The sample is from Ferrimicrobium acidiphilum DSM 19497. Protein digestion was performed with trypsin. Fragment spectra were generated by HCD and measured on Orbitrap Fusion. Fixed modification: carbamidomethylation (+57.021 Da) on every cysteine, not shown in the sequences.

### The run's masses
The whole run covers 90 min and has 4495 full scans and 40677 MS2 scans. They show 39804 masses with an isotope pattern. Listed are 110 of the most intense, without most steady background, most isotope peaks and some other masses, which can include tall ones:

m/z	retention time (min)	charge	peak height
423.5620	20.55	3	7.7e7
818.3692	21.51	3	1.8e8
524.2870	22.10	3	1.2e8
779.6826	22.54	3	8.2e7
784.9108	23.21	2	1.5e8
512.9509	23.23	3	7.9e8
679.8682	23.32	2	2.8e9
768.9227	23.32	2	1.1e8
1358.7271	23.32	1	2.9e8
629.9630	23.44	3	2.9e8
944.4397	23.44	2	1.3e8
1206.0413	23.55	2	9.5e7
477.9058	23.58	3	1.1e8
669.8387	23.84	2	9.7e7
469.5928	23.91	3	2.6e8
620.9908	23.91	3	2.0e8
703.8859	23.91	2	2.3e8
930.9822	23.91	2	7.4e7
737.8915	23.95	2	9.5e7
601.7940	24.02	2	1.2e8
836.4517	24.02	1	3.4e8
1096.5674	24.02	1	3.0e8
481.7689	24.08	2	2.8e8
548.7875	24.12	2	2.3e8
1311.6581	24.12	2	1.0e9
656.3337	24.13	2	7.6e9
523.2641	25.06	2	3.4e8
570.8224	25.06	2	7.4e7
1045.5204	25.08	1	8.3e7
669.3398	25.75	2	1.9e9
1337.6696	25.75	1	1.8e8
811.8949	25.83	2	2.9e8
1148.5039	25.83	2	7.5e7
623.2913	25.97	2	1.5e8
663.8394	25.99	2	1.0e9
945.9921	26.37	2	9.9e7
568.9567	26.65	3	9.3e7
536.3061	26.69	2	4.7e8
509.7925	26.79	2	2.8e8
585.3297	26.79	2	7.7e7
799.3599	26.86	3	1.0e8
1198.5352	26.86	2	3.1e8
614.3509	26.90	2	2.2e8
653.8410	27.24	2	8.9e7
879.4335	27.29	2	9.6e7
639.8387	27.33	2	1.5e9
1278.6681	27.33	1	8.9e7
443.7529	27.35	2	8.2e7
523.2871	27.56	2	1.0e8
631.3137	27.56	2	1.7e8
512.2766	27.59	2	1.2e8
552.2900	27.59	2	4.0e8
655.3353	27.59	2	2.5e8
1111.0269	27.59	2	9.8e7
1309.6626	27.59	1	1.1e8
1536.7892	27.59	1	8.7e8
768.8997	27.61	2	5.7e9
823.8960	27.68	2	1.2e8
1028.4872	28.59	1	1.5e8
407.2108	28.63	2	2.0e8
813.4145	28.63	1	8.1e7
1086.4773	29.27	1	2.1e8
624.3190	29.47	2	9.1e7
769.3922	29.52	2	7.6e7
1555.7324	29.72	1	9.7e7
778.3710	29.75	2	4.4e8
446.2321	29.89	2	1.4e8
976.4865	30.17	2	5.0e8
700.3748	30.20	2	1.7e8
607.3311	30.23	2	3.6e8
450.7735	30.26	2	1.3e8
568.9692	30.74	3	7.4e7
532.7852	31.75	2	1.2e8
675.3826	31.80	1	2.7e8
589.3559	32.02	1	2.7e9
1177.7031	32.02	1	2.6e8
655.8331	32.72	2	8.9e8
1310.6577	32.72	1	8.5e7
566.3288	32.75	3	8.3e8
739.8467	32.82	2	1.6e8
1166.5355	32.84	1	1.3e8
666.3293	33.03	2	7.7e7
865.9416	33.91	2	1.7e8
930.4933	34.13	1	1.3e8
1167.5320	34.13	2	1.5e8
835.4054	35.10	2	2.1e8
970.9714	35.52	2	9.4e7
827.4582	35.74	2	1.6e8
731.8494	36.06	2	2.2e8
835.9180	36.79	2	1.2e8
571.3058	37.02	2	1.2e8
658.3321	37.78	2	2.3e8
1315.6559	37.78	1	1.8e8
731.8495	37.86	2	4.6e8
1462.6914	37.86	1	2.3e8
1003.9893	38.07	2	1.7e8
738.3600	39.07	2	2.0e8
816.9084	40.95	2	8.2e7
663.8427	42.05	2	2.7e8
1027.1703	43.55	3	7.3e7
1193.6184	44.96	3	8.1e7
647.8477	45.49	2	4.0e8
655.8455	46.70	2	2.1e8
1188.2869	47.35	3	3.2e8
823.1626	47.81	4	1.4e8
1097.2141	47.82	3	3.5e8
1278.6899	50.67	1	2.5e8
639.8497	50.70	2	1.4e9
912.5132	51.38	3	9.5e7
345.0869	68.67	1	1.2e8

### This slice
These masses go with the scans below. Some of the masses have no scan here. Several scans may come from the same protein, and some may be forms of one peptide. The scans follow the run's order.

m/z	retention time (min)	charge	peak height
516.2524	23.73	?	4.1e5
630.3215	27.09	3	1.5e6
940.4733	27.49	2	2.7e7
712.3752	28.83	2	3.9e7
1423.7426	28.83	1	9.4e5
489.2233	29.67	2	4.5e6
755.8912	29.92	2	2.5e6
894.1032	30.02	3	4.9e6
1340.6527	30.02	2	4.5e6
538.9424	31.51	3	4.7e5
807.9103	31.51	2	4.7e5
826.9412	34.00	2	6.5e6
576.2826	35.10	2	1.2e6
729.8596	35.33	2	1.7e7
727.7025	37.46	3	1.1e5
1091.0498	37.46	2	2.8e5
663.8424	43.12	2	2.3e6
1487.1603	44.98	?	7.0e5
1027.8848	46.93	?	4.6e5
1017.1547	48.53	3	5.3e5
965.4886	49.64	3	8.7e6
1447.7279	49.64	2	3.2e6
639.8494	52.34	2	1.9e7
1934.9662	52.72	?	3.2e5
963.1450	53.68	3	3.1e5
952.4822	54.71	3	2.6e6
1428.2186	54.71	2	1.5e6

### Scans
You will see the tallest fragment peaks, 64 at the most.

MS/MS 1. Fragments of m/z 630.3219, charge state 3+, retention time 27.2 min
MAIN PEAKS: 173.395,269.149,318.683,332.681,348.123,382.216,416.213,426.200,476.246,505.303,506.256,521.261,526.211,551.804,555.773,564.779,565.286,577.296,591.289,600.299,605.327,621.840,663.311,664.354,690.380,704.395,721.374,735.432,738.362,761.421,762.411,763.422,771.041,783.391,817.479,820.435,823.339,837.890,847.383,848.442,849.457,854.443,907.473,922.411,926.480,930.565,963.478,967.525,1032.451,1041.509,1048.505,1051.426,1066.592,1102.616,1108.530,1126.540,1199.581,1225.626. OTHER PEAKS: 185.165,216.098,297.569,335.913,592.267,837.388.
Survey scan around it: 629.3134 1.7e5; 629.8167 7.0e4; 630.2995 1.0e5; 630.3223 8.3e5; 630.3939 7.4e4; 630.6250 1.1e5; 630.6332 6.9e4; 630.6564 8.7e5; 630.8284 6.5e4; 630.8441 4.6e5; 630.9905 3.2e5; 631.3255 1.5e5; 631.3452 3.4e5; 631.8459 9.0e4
Suggested sequence: (+27.99)-RHGSVVVYDSALTETAR 70%
Protein: T4-like virus tail tube protein gp19 (FEAC_09130, A0A0D8FVS7), if the peptide is right
Peak assignments:
- 332.681: b6^2
- 382.216: b7^2
- 416.213: y8-17^2
- 476.246: y4
- 521.261: b9^2
- 555.773: b10-18^2
- 564.779: b10^2
- 565.286: b5
- 577.296: y5
- 591.289: b11-18^2
- 600.299: b11^2
- 664.354: b6
- 690.380: y6
- 735.432: a7
- 761.421: y7
- 763.422: b7
- 848.442: y8
- 926.480: b8
- 963.478: y9
- 1041.509: b9
- 1108.530: y10-18
- 1126.540: y10
- 1199.581: b11
- 1225.626: y11

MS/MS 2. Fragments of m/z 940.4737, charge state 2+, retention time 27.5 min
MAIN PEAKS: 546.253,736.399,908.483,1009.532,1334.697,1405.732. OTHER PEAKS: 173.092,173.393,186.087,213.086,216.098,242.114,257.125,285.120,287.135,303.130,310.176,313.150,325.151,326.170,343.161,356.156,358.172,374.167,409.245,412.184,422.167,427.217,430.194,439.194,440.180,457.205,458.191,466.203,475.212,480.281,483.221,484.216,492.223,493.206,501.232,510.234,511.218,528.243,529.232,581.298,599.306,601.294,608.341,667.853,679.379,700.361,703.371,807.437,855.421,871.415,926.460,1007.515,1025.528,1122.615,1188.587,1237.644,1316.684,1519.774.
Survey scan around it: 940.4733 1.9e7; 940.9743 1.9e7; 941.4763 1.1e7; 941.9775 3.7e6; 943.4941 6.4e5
Suggested sequence: ATSTNAPDLTTAGAQAVYK 99%
Protein: Oligopeptide-binding protein AppA (appA1, A0A0D8FR19)
Peak assignments:
- 173.092: b2
- 186.087: int(NA)
- 213.086: int(PD)
- 216.098: int(TN)
- 242.114: b3-18
- 257.125: int(GAQ)
- 285.120: int(STN-18)
- 287.135: int(TNA)
- 303.130: int(STN)
- 310.176: y2
- 326.170: int(PDL)
- 343.161: b4-18
- 374.167: int(STNA)
- 409.245: y3
- 427.217: int(PDLT)
- 457.205: b5-18
- 458.191: b5-17
- 475.212: b5
- 480.281: y4
- 528.243: b6-18
- 546.253: b6
- 599.306: int(PDLTTA)
- 608.341: y5
- 667.853: y13^2
- 679.379: y6
- 703.371: y14^2
- 736.399: y7
- 807.437: y8
- 871.415: b9
- 908.483: y9
- 1009.532: y10
- 1122.615: y11
- 1237.644: y12
- 1316.684: y13-18
- 1334.697: y13
- 1405.732: y14
- 1519.774: y15

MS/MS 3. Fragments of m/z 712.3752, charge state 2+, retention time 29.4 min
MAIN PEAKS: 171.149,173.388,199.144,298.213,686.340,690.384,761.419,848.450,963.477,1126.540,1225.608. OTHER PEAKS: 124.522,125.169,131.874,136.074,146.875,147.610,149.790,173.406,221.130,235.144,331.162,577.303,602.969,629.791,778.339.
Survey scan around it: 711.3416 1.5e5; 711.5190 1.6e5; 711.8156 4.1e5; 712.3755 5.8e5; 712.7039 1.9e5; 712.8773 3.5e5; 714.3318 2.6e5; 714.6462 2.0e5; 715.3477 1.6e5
Suggested sequence: VVVYDSALTETAR 99%
Protein: T4-like virus tail tube protein gp19 (FEAC_09130, A0A0D8FVS7)
Peak assignments:
- 136.074: immonium Y
- 171.149: a2
- 199.144: b2
- 298.213: b3
- 577.303: y5
- 690.384: y6
- 761.419: y7
- 848.450: y8
- 963.477: y9
- 1126.540: y10
- 1225.608: y11

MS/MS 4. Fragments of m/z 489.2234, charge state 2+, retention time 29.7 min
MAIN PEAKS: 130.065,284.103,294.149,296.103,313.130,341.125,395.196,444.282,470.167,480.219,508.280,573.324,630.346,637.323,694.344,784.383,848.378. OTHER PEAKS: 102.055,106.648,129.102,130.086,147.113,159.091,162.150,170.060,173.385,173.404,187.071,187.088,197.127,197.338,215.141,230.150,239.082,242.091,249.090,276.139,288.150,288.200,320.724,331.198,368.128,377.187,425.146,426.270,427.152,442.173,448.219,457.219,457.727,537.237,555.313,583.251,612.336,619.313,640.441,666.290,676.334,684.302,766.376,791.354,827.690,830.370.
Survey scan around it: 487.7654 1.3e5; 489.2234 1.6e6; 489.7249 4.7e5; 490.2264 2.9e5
Suggested sequence: WN(-17.03)GELTM(+15.99)K 75%
Protein: T4-like virus tail tube protein gp19 (FEAC_09130, A0A0D8FVS7), if the peptide is right
Peak assignments:
- 102.055: immonium E
- 129.102: y1-18
- 130.086: y1-17
- 147.113: y1
- 159.091: immonium W
- 187.071: int(GE)
- 197.127: int(LT-18)
- 215.141: int(LT)
- 230.150: y2-64
- 249.090: int(TM(+15.99))
- 276.139: y2-18
- 284.103: b2
- 294.149: y2
- 313.130: a3
- 331.198: y3-64
- 341.125: b3
- 377.187: y3-18
- 395.196: y3
- 442.173: a4
- 444.282: y4-64
- 470.167: b4
- 480.219: parent-18^2
- 508.280: y4
- 573.324: y5-64
- 583.251: b5
- 619.313: y5-18
- 630.346: y6-64
- 637.323: y5
- 666.290: b6-18
- 676.334: y6-18
- 684.302: b6
- 694.344: y6
- 791.354: y7

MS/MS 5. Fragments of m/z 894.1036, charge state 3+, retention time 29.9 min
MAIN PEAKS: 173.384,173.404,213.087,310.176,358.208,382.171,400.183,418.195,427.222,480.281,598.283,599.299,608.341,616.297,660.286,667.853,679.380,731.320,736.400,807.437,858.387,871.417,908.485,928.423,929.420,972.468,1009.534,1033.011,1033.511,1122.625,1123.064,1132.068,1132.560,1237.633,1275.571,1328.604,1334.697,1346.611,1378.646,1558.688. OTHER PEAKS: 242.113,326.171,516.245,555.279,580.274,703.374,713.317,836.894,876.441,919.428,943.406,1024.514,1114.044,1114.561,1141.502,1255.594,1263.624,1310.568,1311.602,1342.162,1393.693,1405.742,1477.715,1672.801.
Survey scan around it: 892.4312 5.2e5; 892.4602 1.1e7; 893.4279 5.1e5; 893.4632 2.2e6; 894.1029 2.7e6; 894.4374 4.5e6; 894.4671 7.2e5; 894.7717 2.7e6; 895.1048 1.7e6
Relative to scan 2, the neutral mass is about 800.36 Da heavier. Recurring here: that scan's y9, y10, y11, y12, y13, y13^2, y14 and y14^2. Moved by the same mass: scan 2's b5 to 1275.571 (b14 here), b6 to 1346.611 (b15 here).
Suggested sequence: TSASAPTPSATSTN(+0.98)APDLTTAGAQAVYK 95%
Protein: Oligopeptide-binding protein AppA (appA1, A0A0D8FR19)
Peak assignments:
- 213.087: int(PD)
- 242.113: b3-18
- 310.176: y2
- 326.171: int(PDL)
- 400.183: b5-18
- 418.195: b5
- 427.222: int(PDLT)
- 480.281: y4
- 555.279: int(PTPSAT)
- 598.283: b7-18
- 608.341: y5
- 616.297: b7
- 667.853: y13^2
- 679.380: y6
- 703.374: y14^2
- 736.400: y7
- 807.437: y8
- 871.417: b10
- 908.485: y9
- 972.468: b11
- 1009.534: y10
- 1033.011: y21^2
- 1033.511: y21^2 iso1
- 1122.625: y11
- 1123.064: y23-18^2
- 1132.068: y23^2
- 1237.633: y12
- 1275.571: b14
- 1328.604: b15-18
- 1334.697: y13
- 1346.611: b15
- 1405.742: y14
- 1558.688: b17

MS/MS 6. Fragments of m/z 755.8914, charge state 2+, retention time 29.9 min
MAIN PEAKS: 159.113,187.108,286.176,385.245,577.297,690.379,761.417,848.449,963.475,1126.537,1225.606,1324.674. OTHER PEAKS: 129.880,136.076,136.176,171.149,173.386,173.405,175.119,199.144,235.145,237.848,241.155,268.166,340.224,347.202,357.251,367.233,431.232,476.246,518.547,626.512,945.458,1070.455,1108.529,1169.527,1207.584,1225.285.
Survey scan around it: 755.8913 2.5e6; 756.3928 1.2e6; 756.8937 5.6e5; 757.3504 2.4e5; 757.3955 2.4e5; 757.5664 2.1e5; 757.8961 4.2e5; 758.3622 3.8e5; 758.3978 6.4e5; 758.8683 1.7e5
Against scan 3, the neutral mass is about 87.03 Da heavier. The peaks in common include that scan's y5, y6, y7, y8, y9, y10 and y11. Moved by the same mass: scan 3's b2 to 286.176 (b3 here), b3 to 385.245 (b4 here).
Suggested sequence: SVVVYDSALTETAR 99%
Protein: T4-like virus tail tube protein gp19 (FEAC_09130, A0A0D8FVS7)
Peak assignments:
- 136.076: immonium Y
- 159.113: a2
- 171.149: int(VV-28)
- 175.119: y1
- 187.108: b2
- 199.144: int(VV)
- 268.166: b3-18
- 286.176: b3
- 347.202: y3
- 357.251: a4
- 367.233: b4-18
- 385.245: b4
- 476.246: y4
- 577.297: y5
- 690.379: y6
- 761.417: y7
- 848.449: y8
- 945.458: y9-18
- 963.475: y9
- 1108.529: y10-18
- 1126.537: y10
- 1225.606: y11
- 1324.674: y12

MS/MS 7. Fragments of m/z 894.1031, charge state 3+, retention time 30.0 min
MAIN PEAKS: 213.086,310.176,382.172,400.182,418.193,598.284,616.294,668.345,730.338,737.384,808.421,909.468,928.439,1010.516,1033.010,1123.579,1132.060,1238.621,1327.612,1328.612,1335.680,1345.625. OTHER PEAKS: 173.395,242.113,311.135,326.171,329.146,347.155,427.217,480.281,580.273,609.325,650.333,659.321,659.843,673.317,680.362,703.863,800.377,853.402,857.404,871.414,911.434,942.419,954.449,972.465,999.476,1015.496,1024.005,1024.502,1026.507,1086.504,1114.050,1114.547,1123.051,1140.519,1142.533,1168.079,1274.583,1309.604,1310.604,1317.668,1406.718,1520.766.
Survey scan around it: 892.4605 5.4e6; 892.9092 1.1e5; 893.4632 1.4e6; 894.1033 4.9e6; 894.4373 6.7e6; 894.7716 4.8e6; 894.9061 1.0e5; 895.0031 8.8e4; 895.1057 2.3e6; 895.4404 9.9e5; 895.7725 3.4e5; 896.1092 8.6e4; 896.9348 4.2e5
The same precursor as scan 5 and at about the same time. A modification may sit on another residue here, which would move the fragments between the two sites. Recurring here: that scan's b5, b7, b10, b11, y2, y4, y21^2 and y23^2.
Suggested sequence: TSASAPTPSATSTNAPDLTTAGAQ(+0.98)AVYK 99%
Protein: Oligopeptide-binding protein AppA (appA1, A0A0D8FR19)
Peak assignments:
- 213.086: int(PD)
- 242.113: b3-18
- 310.176: y2
- 326.171: int(PDL)
- 329.146: b4-18
- 347.155: b4
- 400.182: b5-18
- 418.193: b5
- 427.217: int(PDLT)
- 480.281: y4
- 598.284: b7-18
- 609.325: y5
- 616.294: b7
- 668.345: y13^2
- 680.362: y6
- 703.863: y14^2
- 737.384: y7
- 800.377: b9
- 808.421: y8
- 853.402: b10-18
- 871.414: b10
- 909.468: y9
- 954.449: b11-18
- 972.465: b11
- 1010.516: y10
- 1024.005: y21-18^2
- 1024.502: y21-17^2
- 1033.010: y21^2
- 1123.051: y23-18^2
- 1132.060: y23^2
- 1142.533: b13-18
- 1238.621: y12
- 1274.583: b14
- 1317.668: y13-18
- 1327.612: b15-18
- 1328.612: b15-18 iso1
- 1335.680: y13
- 1345.625: b15
- 1406.718: y14
- 1520.766: y15

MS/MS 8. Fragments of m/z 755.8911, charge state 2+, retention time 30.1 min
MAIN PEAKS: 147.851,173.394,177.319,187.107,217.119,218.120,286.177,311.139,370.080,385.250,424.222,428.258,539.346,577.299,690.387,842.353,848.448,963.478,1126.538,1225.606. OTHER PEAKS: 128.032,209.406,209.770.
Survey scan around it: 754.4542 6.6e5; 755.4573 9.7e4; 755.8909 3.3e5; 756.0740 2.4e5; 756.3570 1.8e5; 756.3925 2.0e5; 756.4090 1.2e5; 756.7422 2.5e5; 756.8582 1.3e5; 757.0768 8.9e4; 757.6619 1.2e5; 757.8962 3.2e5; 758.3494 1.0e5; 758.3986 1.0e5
The same precursor as scan 6 and at about the same time. The peaks in common include scan 6's b3, b4, y5, y6, y8, y9, y10 and y11.
Suggested sequence: SVVVYDSALTETAR 99%
Protein: T4-like virus tail tube protein gp19 (FEAC_09130, A0A0D8FVS7)
Peak assignments:
- 187.107: b2
- 286.177: b3
- 385.250: b4
- 577.299: y5
- 690.387: y6
- 848.448: y8
- 963.478: y9
- 1126.538: y10
- 1225.606: y11

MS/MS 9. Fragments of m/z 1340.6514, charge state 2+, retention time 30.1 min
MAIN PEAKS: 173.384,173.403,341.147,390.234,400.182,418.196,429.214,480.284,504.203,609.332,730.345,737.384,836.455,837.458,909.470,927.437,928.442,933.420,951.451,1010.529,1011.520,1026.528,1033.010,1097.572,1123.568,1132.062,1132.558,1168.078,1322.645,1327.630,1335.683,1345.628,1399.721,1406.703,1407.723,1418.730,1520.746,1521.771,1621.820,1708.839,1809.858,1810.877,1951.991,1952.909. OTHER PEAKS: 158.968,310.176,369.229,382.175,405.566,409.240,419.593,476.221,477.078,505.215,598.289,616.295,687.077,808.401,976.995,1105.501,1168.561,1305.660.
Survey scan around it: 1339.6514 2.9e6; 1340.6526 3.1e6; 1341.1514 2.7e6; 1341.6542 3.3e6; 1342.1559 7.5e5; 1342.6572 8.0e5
The same neutral mass as scan 5, at another charge and at about the same time. A modification may sit on another residue here, which would move the fragments between the two sites. Shared peaks include that scan's b5, b7, y2, y4, y21^2 and y23^2.
Suggested sequence: TSASAPTPSATSTNAPDLTTAGAQ(+0.98)AVYK 98%
Protein: Oligopeptide-binding protein AppA (appA1, A0A0D8FR19)
Peak assignments:
- 310.176: y2
- 400.182: b5-18
- 409.240: y3
- 418.196: b5
- 480.284: y4
- 598.289: b7-18
- 609.332: y5
- 616.295: b7
- 737.384: y7
- 909.470: y9
- 1010.529: y10
- 1033.010: y21^2
- 1132.062: y23^2
- 1132.558: y23^2 iso1
- 1327.630: b15-18
- 1335.683: y13
- 1345.628: b15
- 1406.703: y14
- 1520.746: y15
- 1621.820: y16
- 1708.839: y17

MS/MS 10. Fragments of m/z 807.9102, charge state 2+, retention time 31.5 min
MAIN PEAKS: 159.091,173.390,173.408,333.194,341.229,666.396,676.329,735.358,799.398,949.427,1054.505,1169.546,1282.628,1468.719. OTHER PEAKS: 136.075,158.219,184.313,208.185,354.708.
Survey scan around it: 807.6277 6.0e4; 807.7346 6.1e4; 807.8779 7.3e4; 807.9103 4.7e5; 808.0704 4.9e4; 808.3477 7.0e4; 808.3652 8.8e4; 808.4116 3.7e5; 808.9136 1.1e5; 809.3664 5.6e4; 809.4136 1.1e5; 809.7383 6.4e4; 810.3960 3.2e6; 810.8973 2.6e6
Suggested sequence: RIAPLDSAN(+0.98)DDIWK 98%
Protein: T4-like virus tail tube protein gp19 (FEAC_09130, A0A0D8FVS7)
Peak assignments:
- 159.091: immonium W
- 333.194: y2
- 341.229: b3
- 666.396: b6
- 676.329: y5
- 799.398: parent-17^2
- 949.427: y8
- 1054.505: b10
- 1169.546: b11
- 1282.628: b12
- 1468.719: b13

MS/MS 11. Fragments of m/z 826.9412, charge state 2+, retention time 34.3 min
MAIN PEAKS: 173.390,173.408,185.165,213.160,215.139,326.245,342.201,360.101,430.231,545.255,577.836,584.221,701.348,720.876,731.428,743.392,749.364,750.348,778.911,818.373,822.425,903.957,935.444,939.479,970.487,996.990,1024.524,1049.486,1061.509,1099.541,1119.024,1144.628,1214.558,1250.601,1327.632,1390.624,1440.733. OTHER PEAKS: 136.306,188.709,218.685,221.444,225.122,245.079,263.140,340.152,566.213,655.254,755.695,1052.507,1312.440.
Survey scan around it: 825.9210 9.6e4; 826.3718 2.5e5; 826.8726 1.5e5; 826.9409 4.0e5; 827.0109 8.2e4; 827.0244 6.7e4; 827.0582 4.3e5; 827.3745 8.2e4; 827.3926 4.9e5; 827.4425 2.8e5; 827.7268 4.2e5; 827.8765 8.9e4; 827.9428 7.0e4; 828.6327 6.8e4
Suggested sequence: VLLLDEPTAGVDPEGK 99%
Protein: Putative ABC transporter ATP-binding protein YbhF (ybhF1, A0A0D8FQQ9)
Peak assignments:
- 185.165: a2
- 213.160: b2
- 326.245: b3
- 342.201: int(LLD)
- 430.231: y4
- 545.255: y5
- 701.348: y7
- 720.876: y14^2
- 970.487: y10
- 1099.541: y11
- 1214.558: y12
- 1327.632: y13
- 1440.733: y14

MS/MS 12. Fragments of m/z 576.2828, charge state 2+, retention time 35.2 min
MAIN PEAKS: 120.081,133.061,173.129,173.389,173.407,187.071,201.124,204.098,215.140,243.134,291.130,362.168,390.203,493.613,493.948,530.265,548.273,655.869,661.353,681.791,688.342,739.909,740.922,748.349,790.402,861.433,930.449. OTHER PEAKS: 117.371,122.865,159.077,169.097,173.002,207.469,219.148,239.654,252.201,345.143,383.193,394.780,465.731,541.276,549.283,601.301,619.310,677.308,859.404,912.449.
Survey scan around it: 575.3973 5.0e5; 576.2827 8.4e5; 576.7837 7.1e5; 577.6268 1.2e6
Suggested sequence: IEFASLEASAN 99%
Protein: T4-like virus tail tube protein gp19 (FEAC_09130, A0A0D8FVS7)
Peak assignments:
- 120.081: immonium F
- 133.061: y1
- 159.077: int(AS)
- 173.129: int(SL-28)
- 187.071: y2-17
- 201.124: int(SL)
- 204.098: y2
- 215.140: a2
- 243.134: b2
- 291.130: y3
- 345.143: y4-17
- 362.168: y4
- 390.203: b3
- 530.265: b5-18
- 548.273: b5
- 661.353: b6
- 790.402: b7
- 861.433: b8
- 930.449: b9-18

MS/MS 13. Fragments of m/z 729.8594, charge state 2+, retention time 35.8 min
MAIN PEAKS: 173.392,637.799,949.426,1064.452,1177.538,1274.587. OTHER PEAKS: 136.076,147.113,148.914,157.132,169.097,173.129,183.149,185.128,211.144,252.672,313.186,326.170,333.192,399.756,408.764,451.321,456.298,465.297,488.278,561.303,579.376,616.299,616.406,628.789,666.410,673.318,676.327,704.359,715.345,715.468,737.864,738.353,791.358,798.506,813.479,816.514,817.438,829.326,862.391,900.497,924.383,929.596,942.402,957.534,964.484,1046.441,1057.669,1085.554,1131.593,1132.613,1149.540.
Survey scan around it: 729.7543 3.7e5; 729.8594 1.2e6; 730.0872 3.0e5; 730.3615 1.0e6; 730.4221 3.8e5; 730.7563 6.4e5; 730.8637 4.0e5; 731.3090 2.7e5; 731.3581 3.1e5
Relative to scan 10, the neutral mass is about 156.10 Da lighter. Shared peaks include that scan's y2, y5 and y8. Shifted by that mass: scan 10's b3 to 185.128 (b2 here).
Suggested sequence: IAPLDSAN(+0.98)DDIWK 99%
Protein: T4-like virus tail tube protein gp19 (FEAC_09130, A0A0D8FVS7)
Peak assignments:
- 147.113: y1
- 157.132: a2
- 169.097: int(AP)
- 183.149: int(PL-28)
- 185.128: b2
- 211.144: int(PL)
- 326.170: int(PLD)
- 333.192: y2
- 561.303: y4
- 628.789: y11-18^2
- 637.799: y11^2
- 673.318: y12^2
- 676.327: y5
- 791.358: y6
- 862.391: y7
- 949.426: y8
- 1046.441: y9-18
- 1064.452: y9
- 1177.538: y10
- 1274.587: y11

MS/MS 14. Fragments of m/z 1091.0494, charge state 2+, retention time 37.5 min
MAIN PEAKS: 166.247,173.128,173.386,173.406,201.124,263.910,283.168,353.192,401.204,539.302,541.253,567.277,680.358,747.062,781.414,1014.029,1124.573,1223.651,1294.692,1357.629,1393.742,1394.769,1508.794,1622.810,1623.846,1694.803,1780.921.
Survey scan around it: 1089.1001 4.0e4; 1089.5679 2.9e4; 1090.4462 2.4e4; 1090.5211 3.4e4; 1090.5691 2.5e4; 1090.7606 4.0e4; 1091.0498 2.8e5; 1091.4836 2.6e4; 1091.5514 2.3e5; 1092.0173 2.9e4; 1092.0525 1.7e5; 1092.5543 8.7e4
Suggested sequence: SLEASANDVAVETITLQYEK 99%
Protein: T4-like virus tail tube protein gp19 (FEAC_09130, A0A0D8FVS7)
Peak assignments:
- 173.128: a2
- 201.124: b2
- 401.204: b4
- 541.253: b6-18
- 567.277: y4
- 680.358: y5
- 781.414: y6
- 1124.573: y9
- 1223.651: y10
- 1294.692: y11
- 1393.742: y12
- 1508.794: y13
- 1622.810: y14
- 1780.921: y16

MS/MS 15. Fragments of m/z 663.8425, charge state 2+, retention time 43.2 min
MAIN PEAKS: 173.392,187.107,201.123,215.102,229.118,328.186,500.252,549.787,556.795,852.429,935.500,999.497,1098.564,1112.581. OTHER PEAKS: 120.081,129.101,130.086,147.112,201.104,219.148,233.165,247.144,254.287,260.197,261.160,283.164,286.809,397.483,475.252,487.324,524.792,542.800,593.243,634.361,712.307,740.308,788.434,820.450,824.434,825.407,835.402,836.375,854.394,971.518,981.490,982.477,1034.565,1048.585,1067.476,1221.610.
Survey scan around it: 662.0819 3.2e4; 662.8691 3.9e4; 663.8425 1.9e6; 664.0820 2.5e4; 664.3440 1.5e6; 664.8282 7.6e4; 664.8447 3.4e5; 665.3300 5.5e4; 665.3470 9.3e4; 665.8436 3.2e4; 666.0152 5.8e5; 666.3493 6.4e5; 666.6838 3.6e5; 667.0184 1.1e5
Suggested sequence: DLVFW(+31.99)M(+15.99)NLLK 90%
Protein: Oligopeptide-binding protein AppA (appA1, A0A0D8FR19)
Peak assignments:
- 120.081: immonium F
- 129.101: y1-18
- 130.086: y1-17
- 147.112: y1
- 201.123: a2
- 219.148: int(VF-28)
- 229.118: b2
- 247.144: int(VF)
- 260.197: y2
- 328.186: b3
- 475.252: b4
- 487.324: y4
- 500.252: y7^2
- 549.787: y8^2
- 634.361: y5
- 788.434: y6-64
- 835.402: y6-17
- 852.429: y6
- 935.500: y7-64
- 982.477: y7-17
- 999.497: y7
- 1034.565: y8-64
- 1067.476: b8
- 1098.564: y8

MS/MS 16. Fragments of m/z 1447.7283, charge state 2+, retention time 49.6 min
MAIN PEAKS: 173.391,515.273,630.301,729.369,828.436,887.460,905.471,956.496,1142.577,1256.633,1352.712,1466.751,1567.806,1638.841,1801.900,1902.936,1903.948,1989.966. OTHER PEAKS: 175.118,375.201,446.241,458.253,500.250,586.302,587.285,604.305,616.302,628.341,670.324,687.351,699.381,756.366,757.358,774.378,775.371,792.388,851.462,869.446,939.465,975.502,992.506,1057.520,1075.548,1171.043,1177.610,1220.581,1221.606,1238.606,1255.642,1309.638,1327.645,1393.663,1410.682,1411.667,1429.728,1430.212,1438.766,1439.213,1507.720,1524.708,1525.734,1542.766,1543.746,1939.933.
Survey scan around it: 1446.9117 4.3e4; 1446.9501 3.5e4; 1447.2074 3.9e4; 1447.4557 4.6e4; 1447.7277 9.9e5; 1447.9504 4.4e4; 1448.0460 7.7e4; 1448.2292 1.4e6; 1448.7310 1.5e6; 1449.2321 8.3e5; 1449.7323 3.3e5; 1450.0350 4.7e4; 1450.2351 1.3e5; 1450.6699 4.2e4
Suggested sequence: FLNAASTSLSTYATNPLWQVVDGPWR 99%
Protein: Oligopeptide-binding protein AppA (appA1, A0A0D8FR19)
Peak assignments:
- 175.118: y1
- 375.201: b3
- 446.241: b4
- 458.253: y3
- 500.250: b5-17
- 515.273: y4
- 586.302: b6-18
- 587.285: b6-17
- 604.305: b6
- 630.301: y5
- 687.351: b7-18
- 729.369: y6
- 774.378: b8-18
- 775.371: b8-17
- 792.388: b8
- 828.436: y7
- 887.460: b9-18
- 905.471: b9
- 939.465: y8-17
- 956.496: y8
- 992.506: b10
- 1075.548: b11-18
- 1142.577: y9
- 1238.606: b12-18
- 1255.642: y10
- 1256.633: b12
- 1309.638: b13-18
- 1327.645: b13
- 1352.712: y11
- 1410.682: b14-18
- 1411.667: b14-17
- 1439.213: parent-17^2
- 1466.751: y12
- 1525.734: b15-17
- 1542.766: b15
- 1567.806: y13
- 1638.841: y14
- 1801.900: y15
- 1902.936: y16
- 1903.948: y16 iso1
- 1989.966: y17

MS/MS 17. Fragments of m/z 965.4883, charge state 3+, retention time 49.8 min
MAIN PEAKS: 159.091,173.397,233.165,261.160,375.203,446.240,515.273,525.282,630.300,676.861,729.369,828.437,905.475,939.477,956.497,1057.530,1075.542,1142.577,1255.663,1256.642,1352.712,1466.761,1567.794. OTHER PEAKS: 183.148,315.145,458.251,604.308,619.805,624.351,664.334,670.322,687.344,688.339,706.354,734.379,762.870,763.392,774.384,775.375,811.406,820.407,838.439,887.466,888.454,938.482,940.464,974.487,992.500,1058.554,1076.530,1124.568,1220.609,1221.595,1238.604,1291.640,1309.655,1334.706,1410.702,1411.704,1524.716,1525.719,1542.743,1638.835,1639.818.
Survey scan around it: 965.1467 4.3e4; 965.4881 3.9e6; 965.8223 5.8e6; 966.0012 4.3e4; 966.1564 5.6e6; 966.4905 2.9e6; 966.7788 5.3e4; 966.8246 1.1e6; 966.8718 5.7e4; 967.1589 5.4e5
Same neutral mass as scan 16, at another charge and at about the same time. The peaks in common include that scan's y7, y8, y9, y10, y11, y12, y13 and y14.
Suggested sequence: FLNAASTSLSTYATNPLWQVVDGPWR 99%
Protein: Oligopeptide-binding protein AppA (appA1, A0A0D8FR19)
Peak assignments:
- 159.091: immonium W
- 233.165: a2
- 261.160: b2
- 315.145: int(WQ)
- 375.203: b3
- 446.240: b4
- 458.251: y3
- 515.273: y4
- 525.282: int(PLWQ)
- 604.308: b6
- 624.351: int(PLWQV)
- 630.300: y5
- 676.861: y11^2
- 687.344: b7-18
- 688.339: b7-17
- 729.369: y6
- 774.384: b8-18
- 811.406: y7-17
- 828.437: y7
- 887.466: b9-18
- 888.454: b9-17
- 905.475: b9
- 938.482: y8-18
- 939.477: y8-17
- 956.497: y8
- 974.487: b10-18
- 992.500: b10
- 1075.542: b11-18
- 1076.530: b11-17
- 1124.568: y9-18
- 1142.577: y9
- 1238.604: b12-18
- 1255.663: y10
- 1309.655: b13-18
- 1334.706: y11-18
- 1352.712: y11
- 1410.702: b14-18
- 1411.704: b14-18 iso1
- 1466.761: y12
- 1525.719: b15-17
- 1542.743: b15
- 1567.794: y13
- 1638.835: y14

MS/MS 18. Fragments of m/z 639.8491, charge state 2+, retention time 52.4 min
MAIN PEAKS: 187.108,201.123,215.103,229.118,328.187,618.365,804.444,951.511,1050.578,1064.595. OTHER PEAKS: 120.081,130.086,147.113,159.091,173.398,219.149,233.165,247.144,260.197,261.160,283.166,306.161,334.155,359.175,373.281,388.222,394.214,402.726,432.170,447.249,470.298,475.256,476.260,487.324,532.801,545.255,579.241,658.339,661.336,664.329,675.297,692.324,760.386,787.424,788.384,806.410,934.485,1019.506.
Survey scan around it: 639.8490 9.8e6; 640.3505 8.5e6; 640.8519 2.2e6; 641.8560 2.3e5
Suggested sequence: DVIFWMNLLK 75%; else DLVFWMNLLK 10%
More than one peptide fits the precursor and some of the fragments.
Protein: Periplasmic oligopeptide-binding protein (oppA, A0A0D8FXN5), if the peptide is right
Peak assignments for the first candidate:
- 120.081: immonium F
- 130.086: y1-17
- 147.113: y1
- 159.091: immonium W
- 187.108: a2
- 215.103: b2
- 233.165: int(IF-28)
- 260.197: y2
- 261.160: int(IF)
- 306.161: int(FW-28)
- 328.187: b3
- 334.155: int(FW)
- 359.175: int(MNL)
- 373.281: y3
- 394.214: y6-17^2
- 402.726: y6^2
- 432.170: int(WMN)
- 470.298: y4-17
- 475.256: b4
- 476.260: y7^2
- 487.324: y4
- 532.801: y8^2
- 545.255: int(WMNL)
- 579.241: int(FWMN)
- 618.365: y5
- 661.336: b5
- 787.424: y6-17
- 804.444: y6
- 934.485: y7-17
- 951.511: y7
- 1019.506: b8
- 1064.595: y8

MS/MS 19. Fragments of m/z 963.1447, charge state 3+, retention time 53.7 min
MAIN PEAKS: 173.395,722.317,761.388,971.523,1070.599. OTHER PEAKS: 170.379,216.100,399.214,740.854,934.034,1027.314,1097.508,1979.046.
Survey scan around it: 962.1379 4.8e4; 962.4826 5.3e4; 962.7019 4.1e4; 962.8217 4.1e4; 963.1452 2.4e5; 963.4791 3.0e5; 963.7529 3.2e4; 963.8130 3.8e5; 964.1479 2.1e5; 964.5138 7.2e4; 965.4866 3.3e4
Suggested sequence: SYSPTWFTYNELSQLVPLPLAW(+31.99)DK 35%
Protein: Oligopeptide-binding protein AppA (appA1, A0A0D8FR19), if the peptide is right
Peak assignments:
- 722.317: b6
- 761.388: y6
- 971.523: y8
- 1070.599: y9

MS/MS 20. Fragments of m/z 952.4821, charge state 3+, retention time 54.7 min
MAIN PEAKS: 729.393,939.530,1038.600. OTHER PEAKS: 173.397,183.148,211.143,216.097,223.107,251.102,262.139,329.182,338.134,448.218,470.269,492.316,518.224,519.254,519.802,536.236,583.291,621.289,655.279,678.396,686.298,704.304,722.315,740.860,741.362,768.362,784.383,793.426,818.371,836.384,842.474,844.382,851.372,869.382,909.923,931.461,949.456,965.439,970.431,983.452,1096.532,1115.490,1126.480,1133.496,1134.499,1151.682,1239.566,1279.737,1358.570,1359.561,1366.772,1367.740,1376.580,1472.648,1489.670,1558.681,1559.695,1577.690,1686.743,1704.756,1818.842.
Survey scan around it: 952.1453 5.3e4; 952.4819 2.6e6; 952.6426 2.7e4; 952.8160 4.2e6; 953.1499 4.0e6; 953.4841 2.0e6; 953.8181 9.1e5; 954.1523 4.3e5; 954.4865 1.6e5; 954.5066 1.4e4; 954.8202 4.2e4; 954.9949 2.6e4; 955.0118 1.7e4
Suggested sequence: SYSPTWFTYNELSQLVPLPLAWDK 99%
Protein: Oligopeptide-binding protein AppA (appA1, A0A0D8FR19)
Peak assignments:
- 183.148: int(PL-28)
- 211.143: int(PL)
- 216.097: int(SQ)
- 223.107: a2
- 251.102: b2
- 262.139: y2
- 329.182: int(LSQ)
- 338.134: b3
- 448.218: y3
- 470.269: y8^2
- 492.316: int(PLPLA)
- 518.224: b5-18
- 519.254: y4
- 519.802: y9^2
- 536.236: b5
- 583.291: int(PLAWD)
- 678.396: int(PLPLAW)
- 704.304: b6-18
- 722.315: b6
- 729.393: y6
- 842.474: y7
- 851.372: b7-18
- 869.382: b7
- 939.530: y8
- 970.431: b8
- 1038.600: y9
- 1115.490: b9-18
- 1133.496: b9
- 1134.499: b9 iso1
- 1151.682: y10
- 1279.737: y11
- 1358.570: b11-18
- 1359.561: b11-17
- 1366.772: y12
- 1376.580: b11
- 1472.648: b12-17
- 1489.670: b12
- 1558.681: b13-18
- 1559.695: b13-18 iso1
- 1686.743: b14-18
- 1704.756: b14

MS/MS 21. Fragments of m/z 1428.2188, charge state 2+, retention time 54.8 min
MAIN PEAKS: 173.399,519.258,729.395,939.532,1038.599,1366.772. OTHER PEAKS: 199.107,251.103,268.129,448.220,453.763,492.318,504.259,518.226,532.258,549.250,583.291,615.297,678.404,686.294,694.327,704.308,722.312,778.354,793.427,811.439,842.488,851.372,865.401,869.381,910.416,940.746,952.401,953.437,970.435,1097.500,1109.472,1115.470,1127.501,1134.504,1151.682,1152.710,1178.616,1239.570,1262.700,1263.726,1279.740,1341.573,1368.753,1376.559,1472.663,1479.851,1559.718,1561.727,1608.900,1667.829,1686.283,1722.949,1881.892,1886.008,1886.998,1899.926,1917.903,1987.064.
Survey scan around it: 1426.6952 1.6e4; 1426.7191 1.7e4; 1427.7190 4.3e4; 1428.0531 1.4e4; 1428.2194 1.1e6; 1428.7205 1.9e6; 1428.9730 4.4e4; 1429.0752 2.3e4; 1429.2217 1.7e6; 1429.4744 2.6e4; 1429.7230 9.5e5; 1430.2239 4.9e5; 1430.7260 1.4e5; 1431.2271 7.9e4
Same neutral mass as scan 20, in a different charge state and at about the same time. The peaks in common include that scan's y4, y6, y7, y8, y9, y10, y11 and y12.
Suggested sequence: SYSPTWFTYNELSQLVPLPLAWDK 99%
Protein: Oligopeptide-binding protein AppA (appA1, A0A0D8FR19)
Peak assignments:
- 199.107: int(PT)
- 251.103: b2
- 448.220: y3
- 492.318: int(PLPLA)
- 518.226: b5-18
- 519.258: y4
- 532.258: int(PTWF)
- 583.291: int(PLAWD)
- 704.308: b6-18
- 722.312: b6
- 729.395: y6
- 842.488: y7
- 851.372: b7-18
- 869.381: b7
- 939.532: y8
- 970.435: b8
- 1038.599: y9
- 1115.470: b9-18
- 1151.682: y10
- 1262.700: y11-17
- 1279.740: y11
- 1366.772: y12
- 1479.851: y13
- 1608.900: y14
- 1722.949: y15
- 1886.008: y16
- 1886.998: y16 iso1
- 1987.064: y17

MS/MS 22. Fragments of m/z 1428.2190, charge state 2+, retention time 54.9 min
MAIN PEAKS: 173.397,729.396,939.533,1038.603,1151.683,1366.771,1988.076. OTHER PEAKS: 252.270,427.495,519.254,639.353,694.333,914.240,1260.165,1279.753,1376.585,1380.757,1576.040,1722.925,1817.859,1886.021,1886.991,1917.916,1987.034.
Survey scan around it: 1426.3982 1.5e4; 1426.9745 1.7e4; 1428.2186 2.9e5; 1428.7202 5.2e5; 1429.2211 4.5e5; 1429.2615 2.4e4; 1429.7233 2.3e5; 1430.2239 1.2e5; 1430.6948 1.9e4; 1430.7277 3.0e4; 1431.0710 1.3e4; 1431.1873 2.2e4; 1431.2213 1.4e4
Same precursor as scan 21 and at about the same time. Shared peaks include that scan's y8, y9, y10, y11, y12, y15, y16 and y17.
Suggested sequence: SYSPTWFTYNELSQLVPLPLAWDK 90%
Protein: Oligopeptide-binding protein AppA (appA1, A0A0D8FR19)
Peak assignments:
- 519.254: y4
- 729.396: y6
- 939.533: y8
- 1038.603: y9
- 1151.683: y10
- 1279.753: y11
- 1366.771: y12
- 1376.585: b11
- 1722.925: y15
- 1817.859: b15
- 1886.021: y16
- 1987.034: y17

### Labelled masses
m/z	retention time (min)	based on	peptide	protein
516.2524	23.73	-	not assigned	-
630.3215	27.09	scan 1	(+27.99)-RHGSVVVYDSALTETAR (uncertain)	T4-like virus tail tube protein gp19 (A0A0D8FVS7), if the peptide is right
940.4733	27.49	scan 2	ATSTNAPDLTTAGAQAVYK	appA1
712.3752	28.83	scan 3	VVVYDSALTETAR	T4-like virus tail tube protein gp19 (A0A0D8FVS7)
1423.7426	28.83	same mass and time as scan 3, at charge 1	VVVYDSALTETAR	T4-like virus tail tube protein gp19 (A0A0D8FVS7)
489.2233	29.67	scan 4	WN(-17.03)GELTM(+15.99)K (uncertain)	T4-like virus tail tube protein gp19 (A0A0D8FVS7), if the peptide is right
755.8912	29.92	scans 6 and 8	SVVVYDSALTETAR	T4-like virus tail tube protein gp19 (A0A0D8FVS7)
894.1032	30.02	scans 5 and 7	TSASAPTPSATSTNAPDLTTAGAQ(+0.98)AVYK	appA1
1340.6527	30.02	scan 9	TSASAPTPSATSTNAPDLTTAGAQ(+0.98)AVYK	appA1
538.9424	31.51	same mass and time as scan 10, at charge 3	RIAPLDSAN(+0.98)DDIWK	T4-like virus tail tube protein gp19 (A0A0D8FVS7)
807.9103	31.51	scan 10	RIAPLDSAN(+0.98)DDIWK	T4-like virus tail tube protein gp19 (A0A0D8FVS7)
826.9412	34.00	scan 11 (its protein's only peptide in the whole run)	VLLLDEPTAGVDPEGK	ybhF1 (rests on one peptide)
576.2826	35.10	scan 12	IEFASLEASAN	T4-like virus tail tube protein gp19 (A0A0D8FVS7)
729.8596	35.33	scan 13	IAPLDSAN(+0.98)DDIWK	T4-like virus tail tube protein gp19 (A0A0D8FVS7)
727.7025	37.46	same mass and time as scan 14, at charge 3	SLEASANDVAVETITLQYEK	T4-like virus tail tube protein gp19 (A0A0D8FVS7)
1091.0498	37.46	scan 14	SLEASANDVAVETITLQYEK	T4-like virus tail tube protein gp19 (A0A0D8FVS7)
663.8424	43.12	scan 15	DLVFW(+31.99)M(+15.99)NLLK	appA1
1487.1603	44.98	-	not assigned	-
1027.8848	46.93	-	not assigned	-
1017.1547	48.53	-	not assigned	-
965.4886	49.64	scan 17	FLNAASTSLSTYATNPLWQVVDGPWR	appA1
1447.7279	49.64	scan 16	FLNAASTSLSTYATNPLWQVVDGPWR	appA1
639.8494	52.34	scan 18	DVIFWMNLLK (uncertain)	oppA, if the peptide is right
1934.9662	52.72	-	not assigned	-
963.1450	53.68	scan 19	SYSPTWFTYNELSQLVPLPLAW(+31.99)DK (only a guess)	appA1, if the peptide is right
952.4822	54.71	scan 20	SYSPTWFTYNELSQLVPLPLAWDK	appA1
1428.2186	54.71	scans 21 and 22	SYSPTWFTYNELSQLVPLPLAWDK	appA1

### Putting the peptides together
- Scans 2, 5, 7, 9, 15, 16, 17, 20, 21 and 22: 5 peptides of Oligopeptide-binding protein AppA (appA1, A0A0D8FR19). These scans cover residues 133-142 and 178-255 of its 615 residues. Scan 19 may belong here too.
- Scans 3, 6, 8, 10, 12, 13 and 14: 6 peptides of T4-like virus tail tube protein gp19 (FEAC_09130, A0A0D8FVS7). These scans cover residues 72-85, 108-121 and 132-155 of its 160 residues. Scans 1 and 4 may belong here too.